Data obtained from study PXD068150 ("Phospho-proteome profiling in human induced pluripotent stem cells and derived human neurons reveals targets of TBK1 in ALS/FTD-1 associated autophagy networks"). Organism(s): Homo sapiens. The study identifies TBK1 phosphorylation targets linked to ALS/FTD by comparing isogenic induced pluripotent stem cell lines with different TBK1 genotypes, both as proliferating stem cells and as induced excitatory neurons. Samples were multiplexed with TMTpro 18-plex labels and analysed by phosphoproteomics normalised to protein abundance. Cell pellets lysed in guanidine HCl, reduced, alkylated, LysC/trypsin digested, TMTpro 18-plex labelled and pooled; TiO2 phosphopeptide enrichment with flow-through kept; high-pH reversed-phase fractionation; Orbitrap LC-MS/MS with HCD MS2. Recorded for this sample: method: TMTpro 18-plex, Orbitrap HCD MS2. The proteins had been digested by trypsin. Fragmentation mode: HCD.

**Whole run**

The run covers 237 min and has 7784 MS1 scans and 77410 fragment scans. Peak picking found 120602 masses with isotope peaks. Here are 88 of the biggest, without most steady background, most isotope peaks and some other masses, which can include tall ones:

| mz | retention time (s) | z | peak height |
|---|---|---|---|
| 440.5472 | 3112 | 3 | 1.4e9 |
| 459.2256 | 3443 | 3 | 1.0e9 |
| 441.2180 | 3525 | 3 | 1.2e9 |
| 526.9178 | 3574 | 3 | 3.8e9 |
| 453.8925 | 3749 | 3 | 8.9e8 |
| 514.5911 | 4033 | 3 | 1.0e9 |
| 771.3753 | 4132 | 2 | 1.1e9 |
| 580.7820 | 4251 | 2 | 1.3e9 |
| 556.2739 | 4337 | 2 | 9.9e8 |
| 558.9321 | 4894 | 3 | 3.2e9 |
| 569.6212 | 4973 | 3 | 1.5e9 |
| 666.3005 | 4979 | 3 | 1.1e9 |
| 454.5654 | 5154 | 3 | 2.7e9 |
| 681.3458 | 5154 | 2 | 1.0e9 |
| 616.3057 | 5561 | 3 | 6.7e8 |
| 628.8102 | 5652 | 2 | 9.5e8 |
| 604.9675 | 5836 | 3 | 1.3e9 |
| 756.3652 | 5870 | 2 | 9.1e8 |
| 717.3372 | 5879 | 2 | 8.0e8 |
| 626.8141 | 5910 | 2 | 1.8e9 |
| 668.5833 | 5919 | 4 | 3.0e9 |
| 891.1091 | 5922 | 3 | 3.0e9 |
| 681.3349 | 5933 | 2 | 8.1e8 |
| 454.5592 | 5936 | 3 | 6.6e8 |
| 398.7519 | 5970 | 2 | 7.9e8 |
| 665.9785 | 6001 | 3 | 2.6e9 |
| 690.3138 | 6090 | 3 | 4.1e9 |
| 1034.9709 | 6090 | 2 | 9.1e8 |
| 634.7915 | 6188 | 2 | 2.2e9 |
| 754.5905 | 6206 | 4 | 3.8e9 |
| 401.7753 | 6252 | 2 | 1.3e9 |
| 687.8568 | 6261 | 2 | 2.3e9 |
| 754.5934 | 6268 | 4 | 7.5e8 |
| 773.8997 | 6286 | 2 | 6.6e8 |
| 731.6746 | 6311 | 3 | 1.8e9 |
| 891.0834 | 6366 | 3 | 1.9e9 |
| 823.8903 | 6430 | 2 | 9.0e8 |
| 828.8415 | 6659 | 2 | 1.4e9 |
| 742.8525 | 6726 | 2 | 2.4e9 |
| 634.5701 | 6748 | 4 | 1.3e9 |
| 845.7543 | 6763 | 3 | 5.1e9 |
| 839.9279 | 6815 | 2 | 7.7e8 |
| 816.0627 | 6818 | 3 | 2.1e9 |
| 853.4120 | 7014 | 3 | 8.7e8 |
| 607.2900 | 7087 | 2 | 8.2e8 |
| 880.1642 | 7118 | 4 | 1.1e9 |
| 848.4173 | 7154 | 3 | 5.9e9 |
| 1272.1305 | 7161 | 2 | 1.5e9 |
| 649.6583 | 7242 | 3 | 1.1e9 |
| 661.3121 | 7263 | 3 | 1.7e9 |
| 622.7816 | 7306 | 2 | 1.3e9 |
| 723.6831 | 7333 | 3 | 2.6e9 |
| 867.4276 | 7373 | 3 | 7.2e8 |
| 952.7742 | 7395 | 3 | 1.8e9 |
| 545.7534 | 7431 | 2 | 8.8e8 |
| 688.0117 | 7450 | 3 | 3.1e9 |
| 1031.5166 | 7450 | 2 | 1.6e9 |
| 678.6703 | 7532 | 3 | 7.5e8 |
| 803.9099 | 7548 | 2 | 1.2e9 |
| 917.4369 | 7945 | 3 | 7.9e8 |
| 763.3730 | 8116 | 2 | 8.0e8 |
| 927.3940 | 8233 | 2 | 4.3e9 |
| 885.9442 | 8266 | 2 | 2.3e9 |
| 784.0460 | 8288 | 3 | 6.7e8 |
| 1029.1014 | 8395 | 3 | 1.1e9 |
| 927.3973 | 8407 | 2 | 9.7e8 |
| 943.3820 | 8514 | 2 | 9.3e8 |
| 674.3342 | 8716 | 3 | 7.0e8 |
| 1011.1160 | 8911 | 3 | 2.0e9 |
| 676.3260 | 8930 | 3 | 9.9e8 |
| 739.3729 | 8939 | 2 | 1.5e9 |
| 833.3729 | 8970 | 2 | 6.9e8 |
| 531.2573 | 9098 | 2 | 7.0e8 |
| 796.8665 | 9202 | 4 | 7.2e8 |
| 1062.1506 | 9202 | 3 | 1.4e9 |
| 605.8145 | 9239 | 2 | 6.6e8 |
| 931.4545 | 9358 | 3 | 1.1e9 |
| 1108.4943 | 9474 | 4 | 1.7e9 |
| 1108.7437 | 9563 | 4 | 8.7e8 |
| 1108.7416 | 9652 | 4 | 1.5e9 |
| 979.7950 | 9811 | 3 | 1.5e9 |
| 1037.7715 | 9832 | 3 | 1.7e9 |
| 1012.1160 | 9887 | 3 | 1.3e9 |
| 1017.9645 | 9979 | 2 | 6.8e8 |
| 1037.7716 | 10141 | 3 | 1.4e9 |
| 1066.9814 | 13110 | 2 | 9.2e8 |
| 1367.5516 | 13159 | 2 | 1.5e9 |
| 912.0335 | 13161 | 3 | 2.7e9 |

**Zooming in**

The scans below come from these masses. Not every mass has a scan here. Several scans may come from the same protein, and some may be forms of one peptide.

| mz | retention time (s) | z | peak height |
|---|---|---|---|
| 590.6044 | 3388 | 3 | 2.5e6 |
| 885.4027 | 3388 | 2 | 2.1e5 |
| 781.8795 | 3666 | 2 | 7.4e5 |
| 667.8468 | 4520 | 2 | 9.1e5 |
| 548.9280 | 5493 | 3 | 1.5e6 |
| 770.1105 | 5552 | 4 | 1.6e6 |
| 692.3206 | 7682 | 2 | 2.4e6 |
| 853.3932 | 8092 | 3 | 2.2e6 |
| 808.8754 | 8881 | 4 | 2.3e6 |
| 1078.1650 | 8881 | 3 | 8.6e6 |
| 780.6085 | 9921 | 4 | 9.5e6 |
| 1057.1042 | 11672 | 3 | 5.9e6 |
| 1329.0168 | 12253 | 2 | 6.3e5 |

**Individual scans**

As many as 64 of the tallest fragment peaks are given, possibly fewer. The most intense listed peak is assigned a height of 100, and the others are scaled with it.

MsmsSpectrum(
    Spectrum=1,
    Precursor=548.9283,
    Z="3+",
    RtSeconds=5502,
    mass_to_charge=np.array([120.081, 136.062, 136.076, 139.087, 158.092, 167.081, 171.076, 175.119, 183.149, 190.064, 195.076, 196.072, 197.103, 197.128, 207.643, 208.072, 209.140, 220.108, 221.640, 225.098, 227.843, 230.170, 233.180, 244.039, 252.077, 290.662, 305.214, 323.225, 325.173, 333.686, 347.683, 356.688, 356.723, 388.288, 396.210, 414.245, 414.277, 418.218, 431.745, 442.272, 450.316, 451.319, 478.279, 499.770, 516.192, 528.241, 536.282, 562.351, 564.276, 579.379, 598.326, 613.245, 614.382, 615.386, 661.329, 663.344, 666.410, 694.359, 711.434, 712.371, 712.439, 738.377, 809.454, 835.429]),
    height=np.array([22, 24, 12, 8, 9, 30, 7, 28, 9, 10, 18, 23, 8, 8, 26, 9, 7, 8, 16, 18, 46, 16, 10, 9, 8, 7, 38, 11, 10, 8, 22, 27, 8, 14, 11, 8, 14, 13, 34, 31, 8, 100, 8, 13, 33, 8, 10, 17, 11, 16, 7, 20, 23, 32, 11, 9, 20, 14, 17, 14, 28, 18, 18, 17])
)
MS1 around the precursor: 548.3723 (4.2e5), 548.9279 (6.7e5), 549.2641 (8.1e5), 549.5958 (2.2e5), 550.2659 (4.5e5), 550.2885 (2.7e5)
Best candidate: [+304.2071]-HSS[+79.9663]NPPLESHVG (35%); or [+304.2071]-HS[+79.9663]SNPPLESHVG (35%)
Too few site-determining ions to place the modification firmly.
Source protein: La-related protein 1 (LARP1, Q6PKG0), if the peptide is right
Explained peaks (top candidate): 528.241 is y5+, 738.377 is y7+, 835.429 is y8+, 418.218 is y8++, 442.272 is b1+, 221.640 is b1++, 598.326 is b3-H3PO4+, 712.371 is b4-H3PO4+, 356.688 is b4-H3PO4++, 414.277 is a1+, 305.214 is whole tag

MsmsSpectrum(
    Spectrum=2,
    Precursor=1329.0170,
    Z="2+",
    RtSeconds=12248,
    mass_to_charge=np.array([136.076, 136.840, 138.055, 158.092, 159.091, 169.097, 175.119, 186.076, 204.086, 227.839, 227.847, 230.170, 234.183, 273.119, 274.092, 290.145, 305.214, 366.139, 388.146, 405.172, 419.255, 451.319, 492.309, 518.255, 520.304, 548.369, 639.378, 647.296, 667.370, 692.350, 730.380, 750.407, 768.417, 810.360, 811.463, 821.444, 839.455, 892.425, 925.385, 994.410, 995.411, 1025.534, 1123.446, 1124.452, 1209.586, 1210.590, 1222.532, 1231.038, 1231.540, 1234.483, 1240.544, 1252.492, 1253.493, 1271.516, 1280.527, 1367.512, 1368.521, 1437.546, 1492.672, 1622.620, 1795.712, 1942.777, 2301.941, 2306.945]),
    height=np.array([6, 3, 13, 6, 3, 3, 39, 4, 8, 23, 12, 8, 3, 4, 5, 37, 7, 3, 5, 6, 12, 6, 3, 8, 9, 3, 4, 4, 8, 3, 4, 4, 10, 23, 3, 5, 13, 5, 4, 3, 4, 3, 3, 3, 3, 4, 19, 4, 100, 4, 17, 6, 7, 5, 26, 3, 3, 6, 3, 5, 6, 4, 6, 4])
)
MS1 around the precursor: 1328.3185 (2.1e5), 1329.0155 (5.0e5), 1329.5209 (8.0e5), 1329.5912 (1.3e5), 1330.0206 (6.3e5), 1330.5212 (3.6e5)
Best candidate: [+304.2071]-NTFTAWS[+79.9663]DEES[+79.9663]DYEIDDR (99%)
Source protein: La-related protein 1 (LARP1, Q6PKG0)
Explained peaks: 175.119 is y1+, 290.145 is y2+, 405.172 is y3+, 518.255 is y4+, 647.296 is y5+, 810.360 is y6+, 925.385 is y7+, 419.255 is b1+, 520.304 is b2+, 667.370 is b3+, 768.417 is b4+, 839.455 is b5+, 1025.534 is b6+, 158.092 is y1-NH3+, 273.119 is y2-NH3+, 388.146 is y3-NH3+, 994.410 is y8-H3PO4+, 1123.446 is y9-H3PO4+, 1252.492 is y10-H3PO4+, 1367.512 is y11-H3PO4+, 750.407 is b4-H2O+, 821.444 is b5-H2O+, 1209.586 is b8-H3PO4+, 492.309 is a2+, 639.378 is a3+, 811.463 is a5+, 136.076 is imm(Y), 159.091 is imm(W), 305.214 is whole tag, 995.411 is y8-H3PO4+ 13C, 1124.452 is y9-H3PO4+ 13C, 1253.493 is y10-H3PO4+ 13C, 1368.521 is y11-H3PO4+ 13C

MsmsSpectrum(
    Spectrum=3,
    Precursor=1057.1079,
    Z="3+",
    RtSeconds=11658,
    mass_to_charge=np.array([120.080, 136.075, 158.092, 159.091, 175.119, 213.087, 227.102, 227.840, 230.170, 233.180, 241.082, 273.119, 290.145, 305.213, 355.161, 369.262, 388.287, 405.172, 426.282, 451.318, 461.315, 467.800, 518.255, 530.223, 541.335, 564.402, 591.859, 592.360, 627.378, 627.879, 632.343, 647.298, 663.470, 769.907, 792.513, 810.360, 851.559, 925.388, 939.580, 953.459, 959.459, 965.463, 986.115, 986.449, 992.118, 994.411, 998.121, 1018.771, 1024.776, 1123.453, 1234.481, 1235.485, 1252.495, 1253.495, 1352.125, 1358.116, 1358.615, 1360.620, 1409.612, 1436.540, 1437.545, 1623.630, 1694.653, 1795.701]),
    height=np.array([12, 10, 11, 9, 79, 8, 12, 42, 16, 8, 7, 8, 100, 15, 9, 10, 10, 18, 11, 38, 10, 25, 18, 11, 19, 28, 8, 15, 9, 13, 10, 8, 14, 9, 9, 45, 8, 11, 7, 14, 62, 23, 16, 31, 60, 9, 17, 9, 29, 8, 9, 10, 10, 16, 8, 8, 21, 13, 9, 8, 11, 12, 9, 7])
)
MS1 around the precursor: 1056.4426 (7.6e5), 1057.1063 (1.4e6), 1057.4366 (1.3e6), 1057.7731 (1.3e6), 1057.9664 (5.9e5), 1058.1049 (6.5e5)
Against scan 2, the neutral mass is about 512.28 Da heavier. Recurring here: that scan's y1+, y2+, y3+, y4+, y5+, y6+ and y7+.
Best candidate: [+304.2071]-K[+304.2071]NT[+79.9663]FTAWS[+79.9663]DEES[+79.9663]DYEIDDR (98%)
Source protein: La-related protein 1 (LARP1, Q6PKG0)
Explained peaks: 175.119 is y1+, 290.145 is y2+, 405.172 is y3+, 518.255 is y4+, 647.298 is y5+, 810.360 is y6+, 925.388 is y7+, 369.262 is b1++, 851.559 is b2+, 426.282 is b2++, 158.092 is y1-NH3+, 273.119 is y2-NH3+, 994.411 is y8-H3PO4+, 1123.453 is y9-H3PO4+, 1252.495 is y10-H3PO4+, 467.800 is b3-H3PO4++, 541.335 is b4-H3PO4++, 591.859 is b5-H3PO4++, 627.378 is b6-H3PO4++, 1253.495 is b14-NH3++, 120.080 is imm(F), 136.075 is imm(Y), 159.091 is imm(W), 305.213 is whole tag, 627.879 is b6-H3PO4++ 13C

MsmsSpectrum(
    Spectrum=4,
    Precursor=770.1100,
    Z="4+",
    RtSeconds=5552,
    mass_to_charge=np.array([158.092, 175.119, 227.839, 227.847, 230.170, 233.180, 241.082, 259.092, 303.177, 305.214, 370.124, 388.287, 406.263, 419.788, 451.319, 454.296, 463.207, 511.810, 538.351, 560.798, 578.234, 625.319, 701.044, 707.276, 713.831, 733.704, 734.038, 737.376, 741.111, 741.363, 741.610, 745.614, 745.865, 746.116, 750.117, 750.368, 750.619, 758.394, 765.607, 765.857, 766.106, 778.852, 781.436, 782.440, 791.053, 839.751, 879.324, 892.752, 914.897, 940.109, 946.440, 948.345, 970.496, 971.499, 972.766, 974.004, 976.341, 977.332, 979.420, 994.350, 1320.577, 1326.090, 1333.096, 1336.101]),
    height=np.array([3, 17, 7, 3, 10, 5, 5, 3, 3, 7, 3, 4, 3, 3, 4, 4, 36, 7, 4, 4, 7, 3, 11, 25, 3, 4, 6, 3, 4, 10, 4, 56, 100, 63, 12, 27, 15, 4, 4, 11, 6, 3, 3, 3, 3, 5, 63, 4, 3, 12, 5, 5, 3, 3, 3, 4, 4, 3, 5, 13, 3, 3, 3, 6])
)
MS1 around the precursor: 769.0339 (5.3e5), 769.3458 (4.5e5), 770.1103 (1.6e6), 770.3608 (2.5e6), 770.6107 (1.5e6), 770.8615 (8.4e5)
Best candidate: [+304.2071]-TK[+304.2071]S[+79.9663]DESGEEK[+304.2071]N[+0.9840]GDEDC[+57.0215]QR (90%)
Source protein: La-related protein 1 (LARP1, Q6PKG0)
Explained peaks: 175.119 is y1+, 303.177 is y2+, 463.207 is y3+, 578.234 is y4+, 707.276 is y5+, 879.324 is y7+, 994.350 is y8+, 713.831 is y9++, 914.897 is y13++, 979.420 is y14++, 406.263 is b1+, 419.788 is b2++, 560.798 is b4++, 625.319 is b5++, 733.704 is b11+++, 791.053 is b13+++, 158.092 is y1-NH3+, 976.341 is y8-H2O+, 977.332 is y8-NH3+, 454.296 is b3-H3PO4++, 511.810 is b4-H3PO4++, 745.614 is precursor-H3PO4++++, 765.607 is precursor-H2O++++, 765.857 is precursor-NH3++++, 241.082 is internal EE-H2O, 259.092 is internal EE, 305.214 is whole tag, 734.038 is b11+++ 13C, 745.865 is precursor-H3PO4++++ 13C, 746.116 is precursor-H3PO4++++ 13C2, 766.106 is precursor-NH3++++ 13C

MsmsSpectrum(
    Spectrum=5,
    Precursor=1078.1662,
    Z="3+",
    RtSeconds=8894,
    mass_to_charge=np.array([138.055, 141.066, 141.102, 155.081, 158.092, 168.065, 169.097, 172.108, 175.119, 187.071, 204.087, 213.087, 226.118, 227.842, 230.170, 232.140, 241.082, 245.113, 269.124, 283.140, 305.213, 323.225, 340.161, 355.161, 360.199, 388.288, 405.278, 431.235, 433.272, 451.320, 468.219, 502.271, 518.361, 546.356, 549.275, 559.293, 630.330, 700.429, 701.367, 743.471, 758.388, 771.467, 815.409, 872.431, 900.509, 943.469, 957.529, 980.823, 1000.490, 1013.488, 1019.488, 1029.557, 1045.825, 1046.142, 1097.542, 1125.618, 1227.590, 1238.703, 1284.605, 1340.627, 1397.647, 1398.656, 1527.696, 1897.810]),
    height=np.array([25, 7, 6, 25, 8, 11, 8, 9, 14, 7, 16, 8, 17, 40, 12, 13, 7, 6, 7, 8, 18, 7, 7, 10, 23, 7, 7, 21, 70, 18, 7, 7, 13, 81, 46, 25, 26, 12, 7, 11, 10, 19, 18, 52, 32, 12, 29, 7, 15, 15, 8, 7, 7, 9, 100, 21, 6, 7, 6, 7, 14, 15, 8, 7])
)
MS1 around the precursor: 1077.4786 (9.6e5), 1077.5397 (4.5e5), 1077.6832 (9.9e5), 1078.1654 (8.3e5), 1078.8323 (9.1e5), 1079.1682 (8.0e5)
Best candidate: [+304.2071]-QLPGAEGPAIS[+79.9663]DGEEGGGEPGAGGGAAGAAGAGR (99%)
Source protein: La-related protein 1 (LARP1, Q6PKG0)
Explained peaks: 175.119 is y1+, 232.140 is y2+, 360.199 is y4+, 431.235 is y5+, 502.271 is y6+, 559.293 is y7+, 630.330 is y8+, 701.367 is y9+, 758.388 is y10+, 815.409 is y11+, 872.431 is y12+, 943.469 is y13+, 1000.490 is y14+, 1097.542 is y15+, 549.275 is y15++, 1340.627 is y18+, 1397.647 is y19+, 433.272 is b1+, 546.356 is b2+, 700.429 is b4+, 771.467 is b5+, 900.509 is b6+, 957.529 is b7+, 1125.618 is b9+, 1238.703 is b10+, 158.092 is y1-NH3+, 405.278 is a1+, 518.361 is a2+, 743.471 is a5+, 141.102 is internal PA-CO, 155.081 is internal PG, 169.097 is internal PA, 187.071 is internal EG, 226.118 is internal PGA, 283.140 is internal PGAG, 340.161 is internal PGAGG, 355.161 is internal PGAE, 305.213 is whole tag, 1398.656 is y19+ 13C

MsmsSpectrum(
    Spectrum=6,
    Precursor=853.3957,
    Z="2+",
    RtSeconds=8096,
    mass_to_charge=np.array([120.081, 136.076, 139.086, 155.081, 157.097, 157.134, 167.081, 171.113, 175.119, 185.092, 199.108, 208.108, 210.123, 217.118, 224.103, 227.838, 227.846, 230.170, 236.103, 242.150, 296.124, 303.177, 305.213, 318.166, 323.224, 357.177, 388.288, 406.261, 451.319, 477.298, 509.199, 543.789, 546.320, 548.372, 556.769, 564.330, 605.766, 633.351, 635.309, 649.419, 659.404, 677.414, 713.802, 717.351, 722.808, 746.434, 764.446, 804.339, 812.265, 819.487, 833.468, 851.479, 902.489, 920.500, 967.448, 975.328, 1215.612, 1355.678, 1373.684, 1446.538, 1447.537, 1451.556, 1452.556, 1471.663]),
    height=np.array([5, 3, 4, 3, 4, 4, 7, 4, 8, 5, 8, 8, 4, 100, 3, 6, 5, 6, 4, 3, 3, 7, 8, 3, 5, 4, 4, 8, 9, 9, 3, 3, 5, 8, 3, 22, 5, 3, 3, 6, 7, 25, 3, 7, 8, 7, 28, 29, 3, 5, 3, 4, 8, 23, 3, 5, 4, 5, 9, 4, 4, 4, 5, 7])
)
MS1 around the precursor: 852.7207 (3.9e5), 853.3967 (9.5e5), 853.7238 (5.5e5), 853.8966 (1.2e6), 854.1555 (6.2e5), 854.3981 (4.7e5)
Best candidate: [+304.2071]-TASISSS[+79.9663]PSEGTPT (95%)
Source protein: La-related protein 1 (LARP1, Q6PKG0)
Explained peaks: 217.118 is y2+, 318.166 is y3+, 406.261 is b1+, 477.298 is b2+, 564.330 is b3+, 677.414 is b4+, 764.446 is b5+, 851.479 is b6+, 199.108 is y2-H2O+, 357.177 is y4-H2O+, 546.320 is b3-H2O+, 659.404 is b4-H2O+, 746.434 is b5-H2O+, 833.468 is b6-H2O+, 920.500 is b7-H3PO4+, 1471.663 is b12-H2O+, 649.419 is a4+, 157.097 is internal PS-CO, 167.081 is internal PS-H2O, 185.092 is internal PS, 305.213 is whole tag

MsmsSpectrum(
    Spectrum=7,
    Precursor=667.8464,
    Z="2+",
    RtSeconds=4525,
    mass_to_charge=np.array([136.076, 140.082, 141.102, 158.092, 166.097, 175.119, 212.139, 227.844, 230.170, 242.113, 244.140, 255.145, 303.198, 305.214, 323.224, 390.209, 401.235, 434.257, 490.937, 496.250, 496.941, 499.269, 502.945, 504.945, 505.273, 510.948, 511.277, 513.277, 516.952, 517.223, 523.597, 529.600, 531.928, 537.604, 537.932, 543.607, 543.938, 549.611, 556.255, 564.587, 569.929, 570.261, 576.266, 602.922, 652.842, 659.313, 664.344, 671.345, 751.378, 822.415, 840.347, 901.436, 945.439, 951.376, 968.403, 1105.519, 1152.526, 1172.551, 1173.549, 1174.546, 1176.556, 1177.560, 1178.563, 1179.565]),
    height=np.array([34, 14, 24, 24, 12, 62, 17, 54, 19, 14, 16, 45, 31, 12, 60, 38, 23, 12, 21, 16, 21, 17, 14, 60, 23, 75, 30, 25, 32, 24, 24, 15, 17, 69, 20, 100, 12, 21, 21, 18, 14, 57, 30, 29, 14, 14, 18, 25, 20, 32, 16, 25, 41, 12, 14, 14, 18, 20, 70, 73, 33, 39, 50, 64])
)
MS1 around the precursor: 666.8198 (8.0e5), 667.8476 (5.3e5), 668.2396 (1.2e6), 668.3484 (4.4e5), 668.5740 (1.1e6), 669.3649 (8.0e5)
Best candidate: [+304.2071]-ETESAPGSPR (99%)
Source protein: La-related protein 1 (LARP1, Q6PKG0)
Explained peaks: 175.119 is y1+, 513.277 is y5+, 671.345 is y7+, 901.436 is y9+, 434.257 is b1+, 664.344 is b3+, 751.378 is b4+, 822.415 is b5+, 158.092 is y1-NH3+, 255.145 is y2-NH3+, 496.250 is y5-NH3+, 305.214 is whole tag

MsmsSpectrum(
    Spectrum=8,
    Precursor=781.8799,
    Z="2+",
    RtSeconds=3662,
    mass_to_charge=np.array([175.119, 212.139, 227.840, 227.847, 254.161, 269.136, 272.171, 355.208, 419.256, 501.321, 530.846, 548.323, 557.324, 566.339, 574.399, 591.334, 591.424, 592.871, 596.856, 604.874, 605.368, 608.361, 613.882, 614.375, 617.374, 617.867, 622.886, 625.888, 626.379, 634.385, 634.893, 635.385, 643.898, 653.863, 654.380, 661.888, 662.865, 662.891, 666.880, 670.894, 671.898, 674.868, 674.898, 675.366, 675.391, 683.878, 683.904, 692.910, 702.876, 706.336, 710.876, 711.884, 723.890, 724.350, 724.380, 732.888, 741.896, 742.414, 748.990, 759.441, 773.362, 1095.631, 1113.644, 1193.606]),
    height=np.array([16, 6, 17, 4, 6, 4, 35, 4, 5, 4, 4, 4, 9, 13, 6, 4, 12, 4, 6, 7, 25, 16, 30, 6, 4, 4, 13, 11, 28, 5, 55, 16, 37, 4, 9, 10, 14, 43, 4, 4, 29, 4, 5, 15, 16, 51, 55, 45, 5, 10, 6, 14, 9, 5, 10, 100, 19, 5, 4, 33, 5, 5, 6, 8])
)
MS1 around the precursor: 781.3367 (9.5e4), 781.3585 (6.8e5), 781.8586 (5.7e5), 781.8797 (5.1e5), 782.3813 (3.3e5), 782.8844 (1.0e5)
Best candidate: [+304.2071]-NTRT[+79.9663]PRT[+79.9663]PR (60%); or [+304.2071]-NT[+79.9663]RTPRT[+79.9663]PR (15%)
Too few site-determining ions to place the modification firmly.
Source protein: La-related protein 1 (LARP1, Q6PKG0), if the peptide is right
Explained peaks (top candidate): 175.119 is y1+, 272.171 is y2+, 706.336 is y5+, 419.256 is b1+, 254.161 is y2-H2O+, 355.208 is y3-H3PO4+, 608.361 is y5-H3PO4+, 759.441 is b4-H3PO4+, 1193.606 is b7-H3PO4+, 732.888 is precursor-H3PO4++, 773.362 is precursor-NH3++

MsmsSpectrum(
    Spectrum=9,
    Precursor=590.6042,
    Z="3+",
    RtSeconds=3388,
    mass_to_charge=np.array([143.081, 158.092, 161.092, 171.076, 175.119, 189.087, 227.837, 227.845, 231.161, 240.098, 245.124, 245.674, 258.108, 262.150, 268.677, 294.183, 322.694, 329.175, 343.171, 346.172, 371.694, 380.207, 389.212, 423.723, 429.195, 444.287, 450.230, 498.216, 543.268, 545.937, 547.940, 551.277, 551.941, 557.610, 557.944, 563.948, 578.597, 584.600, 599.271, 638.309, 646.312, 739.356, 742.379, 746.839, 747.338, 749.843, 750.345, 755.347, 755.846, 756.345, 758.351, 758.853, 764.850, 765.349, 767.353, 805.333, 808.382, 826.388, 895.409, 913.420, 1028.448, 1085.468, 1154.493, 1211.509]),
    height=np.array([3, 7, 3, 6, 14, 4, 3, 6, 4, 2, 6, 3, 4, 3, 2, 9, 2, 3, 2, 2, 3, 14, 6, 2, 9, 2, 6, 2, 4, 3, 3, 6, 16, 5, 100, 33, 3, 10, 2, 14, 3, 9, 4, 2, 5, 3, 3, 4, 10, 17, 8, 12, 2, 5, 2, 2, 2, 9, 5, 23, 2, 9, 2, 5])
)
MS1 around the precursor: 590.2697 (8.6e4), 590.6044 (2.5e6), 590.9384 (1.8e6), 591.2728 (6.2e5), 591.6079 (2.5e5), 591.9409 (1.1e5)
Best candidate: [+304.2071]-RGS[+79.9663]GDSSTSTSTSR (99%)
Source protein: Transmembrane protein 121B (TMEM121B, Q9BXQ6)
Explained peaks: 175.119 is y1+, 262.150 is y2+, 450.230 is y4+, 551.277 is y5+, 638.309 is y6+, 739.356 is y7+, 826.388 is y8+, 913.420 is y9+, 1028.448 is y10+, 1085.468 is y11+, 231.161 is b1++, 343.171 is b3++, 429.195 is b5++, 158.092 is y1-NH3+, 245.124 is y2-NH3+, 346.172 is y3-NH3+, 808.382 is y8-H2O+, 895.409 is y9-H2O+, 1154.493 is y12-H3PO4+, 1211.509 is y13-H3PO4+, 294.183 is b3-H3PO4++, 322.694 is b4-H3PO4++, 380.207 is b5-H3PO4++, 423.723 is b6-H3PO4++, 557.944 is precursor-H3PO4+++, 584.600 is precursor-H2O+++, 161.092 is internal ST-CO, 171.076 is internal ST-H2O, 189.087 is internal ST

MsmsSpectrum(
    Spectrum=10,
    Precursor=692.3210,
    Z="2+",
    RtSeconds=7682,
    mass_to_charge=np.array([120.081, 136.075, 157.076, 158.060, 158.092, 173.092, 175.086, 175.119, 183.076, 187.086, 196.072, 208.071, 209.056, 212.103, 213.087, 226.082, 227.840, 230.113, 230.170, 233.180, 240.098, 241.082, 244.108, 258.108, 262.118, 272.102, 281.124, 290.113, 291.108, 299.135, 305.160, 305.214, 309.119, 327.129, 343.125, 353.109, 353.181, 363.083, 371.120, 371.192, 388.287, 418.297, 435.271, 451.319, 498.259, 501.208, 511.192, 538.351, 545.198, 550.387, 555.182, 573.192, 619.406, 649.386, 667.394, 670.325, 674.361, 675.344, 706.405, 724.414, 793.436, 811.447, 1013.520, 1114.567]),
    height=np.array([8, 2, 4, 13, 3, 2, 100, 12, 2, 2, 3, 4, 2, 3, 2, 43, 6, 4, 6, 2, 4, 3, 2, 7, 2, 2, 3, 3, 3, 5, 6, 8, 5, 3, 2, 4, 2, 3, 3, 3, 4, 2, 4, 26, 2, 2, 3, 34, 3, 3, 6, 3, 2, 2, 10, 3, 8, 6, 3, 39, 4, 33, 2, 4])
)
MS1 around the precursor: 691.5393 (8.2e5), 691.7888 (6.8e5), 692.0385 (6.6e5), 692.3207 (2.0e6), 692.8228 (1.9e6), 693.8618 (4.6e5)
Best candidate: [+42.0106]-YS[+79.9663]TVSGSEK[+304.2071] (25%); or [+42.0106]-YST[+79.9663]VSGSEK[+304.2071] (15%); or [+42.0106]-Y[+79.9663]STVSGSEK[+304.2071] (5%)
Too few site-determining ions to place the modification firmly.
Source protein: Interleukin-1 receptor-like 1 (IL1RL1, Q01638), if the peptide is right
Explained peaks (top candidate): 451.319 is y1+, 667.394 is y3+, 724.414 is y4+, 811.447 is y5+, 573.192 is b4+, 649.386 is y3-H2O+, 706.405 is y4-H2O+, 793.436 is y5-H2O+, 555.182 is b4-H2O+, 545.198 is a4+, 136.075 is imm(Y), 305.214 is whole tag

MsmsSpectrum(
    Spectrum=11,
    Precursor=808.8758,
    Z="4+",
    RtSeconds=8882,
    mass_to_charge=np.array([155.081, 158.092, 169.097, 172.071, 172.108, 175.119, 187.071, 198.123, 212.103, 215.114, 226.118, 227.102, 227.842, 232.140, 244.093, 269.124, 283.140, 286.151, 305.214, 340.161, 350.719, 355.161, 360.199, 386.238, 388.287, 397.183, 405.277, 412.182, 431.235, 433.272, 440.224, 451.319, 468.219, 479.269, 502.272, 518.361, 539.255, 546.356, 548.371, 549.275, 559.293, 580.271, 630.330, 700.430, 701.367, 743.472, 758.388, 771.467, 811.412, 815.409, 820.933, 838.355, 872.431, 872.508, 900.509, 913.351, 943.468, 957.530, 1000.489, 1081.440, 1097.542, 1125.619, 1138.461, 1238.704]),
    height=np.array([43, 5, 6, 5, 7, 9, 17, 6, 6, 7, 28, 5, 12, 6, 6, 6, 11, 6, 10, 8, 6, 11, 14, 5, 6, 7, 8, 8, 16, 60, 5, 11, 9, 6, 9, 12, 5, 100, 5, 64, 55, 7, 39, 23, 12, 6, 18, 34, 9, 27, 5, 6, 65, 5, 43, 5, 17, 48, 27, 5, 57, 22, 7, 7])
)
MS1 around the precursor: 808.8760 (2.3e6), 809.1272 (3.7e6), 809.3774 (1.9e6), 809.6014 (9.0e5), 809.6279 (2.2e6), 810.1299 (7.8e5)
Same neutral mass as scan 5, in a different charge state and at about the same time. Recurring here: that scan's y9+, y10+, y11+, y12+, y13+, y14+, y15+ and y15++.
Best candidate: [+304.2071]-QLPGAEGPAIS[+79.9663]DGEEGGGEPGAGGGAAGAAGAGR (99%)
Source protein: La-related protein 1 (LARP1, Q6PKG0)
Explained peaks: 175.119 is y1+, 232.140 is y2+, 360.199 is y4+, 431.235 is y5+, 502.272 is y6+, 559.293 is y7+, 630.330 is y8+, 701.367 is y9+, 758.388 is y10+, 815.409 is y11+, 872.431 is y12+, 943.468 is y13+, 1000.489 is y14+, 1097.542 is y15+, 549.275 is y15++, 433.272 is b1+, 546.356 is b2+, 700.430 is b4+, 771.467 is b5+, 900.509 is b6+, 957.530 is b7+, 1125.619 is b9+, 1238.704 is b10+, 158.092 is y1-NH3+, 215.114 is y2-NH3+, 286.151 is y3-NH3+, 1081.440 is y26-NH3++, 405.277 is a1+, 518.361 is a2+, 743.472 is a5+, 872.508 is a6+, 155.081 is internal PG, 169.097 is internal PA, 172.071 is internal GGG, 187.071 is internal EG, 226.118 is internal PGA, 227.102 is internal EP, 244.093 is internal EGG, 283.140 is internal PGAG, 340.161 is internal PGAGG, 355.161 is internal PGAE, 397.183 is internal PGAGGG, 412.182 is internal PGAEG, 305.214 is whole tag

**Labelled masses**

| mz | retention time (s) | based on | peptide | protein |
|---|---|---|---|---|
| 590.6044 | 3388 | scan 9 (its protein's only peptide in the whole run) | [+304.2071]-RGS[+79.9663]GDSSTSTSTSR | TMEM121B (rests on one peptide) |
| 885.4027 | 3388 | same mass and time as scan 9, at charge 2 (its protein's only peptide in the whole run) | [+304.2071]-RGS[+79.9663]GDSSTSTSTSR | TMEM121B (rests on one peptide) |
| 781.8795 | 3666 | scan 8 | [+304.2071]-NTRT[+79.9663]PRT[+79.9663]PR (uncertain) | LARP1, if the peptide is right |
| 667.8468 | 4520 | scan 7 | [+304.2071]-ETESAPGSPR | LARP1 |
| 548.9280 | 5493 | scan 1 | [+304.2071]-HSS[+79.9663]NPPLESHVG (only a guess) | LARP1, if the peptide is right |
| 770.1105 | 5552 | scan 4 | [+304.2071]-TK[+304.2071]S[+79.9663]DESGEEK[+304.2071]N[+0.9840]GDEDC[+57.0215]QR | LARP1 |
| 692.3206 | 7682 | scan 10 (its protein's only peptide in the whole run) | [+42.0106]-YS[+79.9663]TVSGSEK[+304.2071] (only a guess) | IL1RL1, if the peptide is right (rests on one peptide) |
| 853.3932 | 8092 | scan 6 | [+304.2071]-TASISSS[+79.9663]PSEGTPT | LARP1 |
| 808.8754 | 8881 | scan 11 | [+304.2071]-QLPGAEGPAIS[+79.9663]DGEEGGGEPGAGGGAAGAAGAGR | LARP1 |
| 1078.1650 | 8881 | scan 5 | [+304.2071]-QLPGAEGPAIS[+79.9663]DGEEGGGEPGAGGGAAGAAGAGR | LARP1 |
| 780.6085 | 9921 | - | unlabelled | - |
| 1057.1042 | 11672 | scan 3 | [+304.2071]-K[+304.2071]NT[+79.9663]FTAWS[+79.9663]DEES[+79.9663]DYEIDDR | LARP1 |
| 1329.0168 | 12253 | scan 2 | [+304.2071]-NTFTAWS[+79.9663]DEES[+79.9663]DYEIDDR | LARP1 |

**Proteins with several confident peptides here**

- Scans 2, 3, 4, 5, 6, 7 and 11: 6 peptides of La-related protein 1 (LARP1, Q6PKG0). These scans cover residues 80-113, 223-240, 514-523, 620-638 and 845-858 of its 1096 residues. Scans 1 and 8 may belong here too.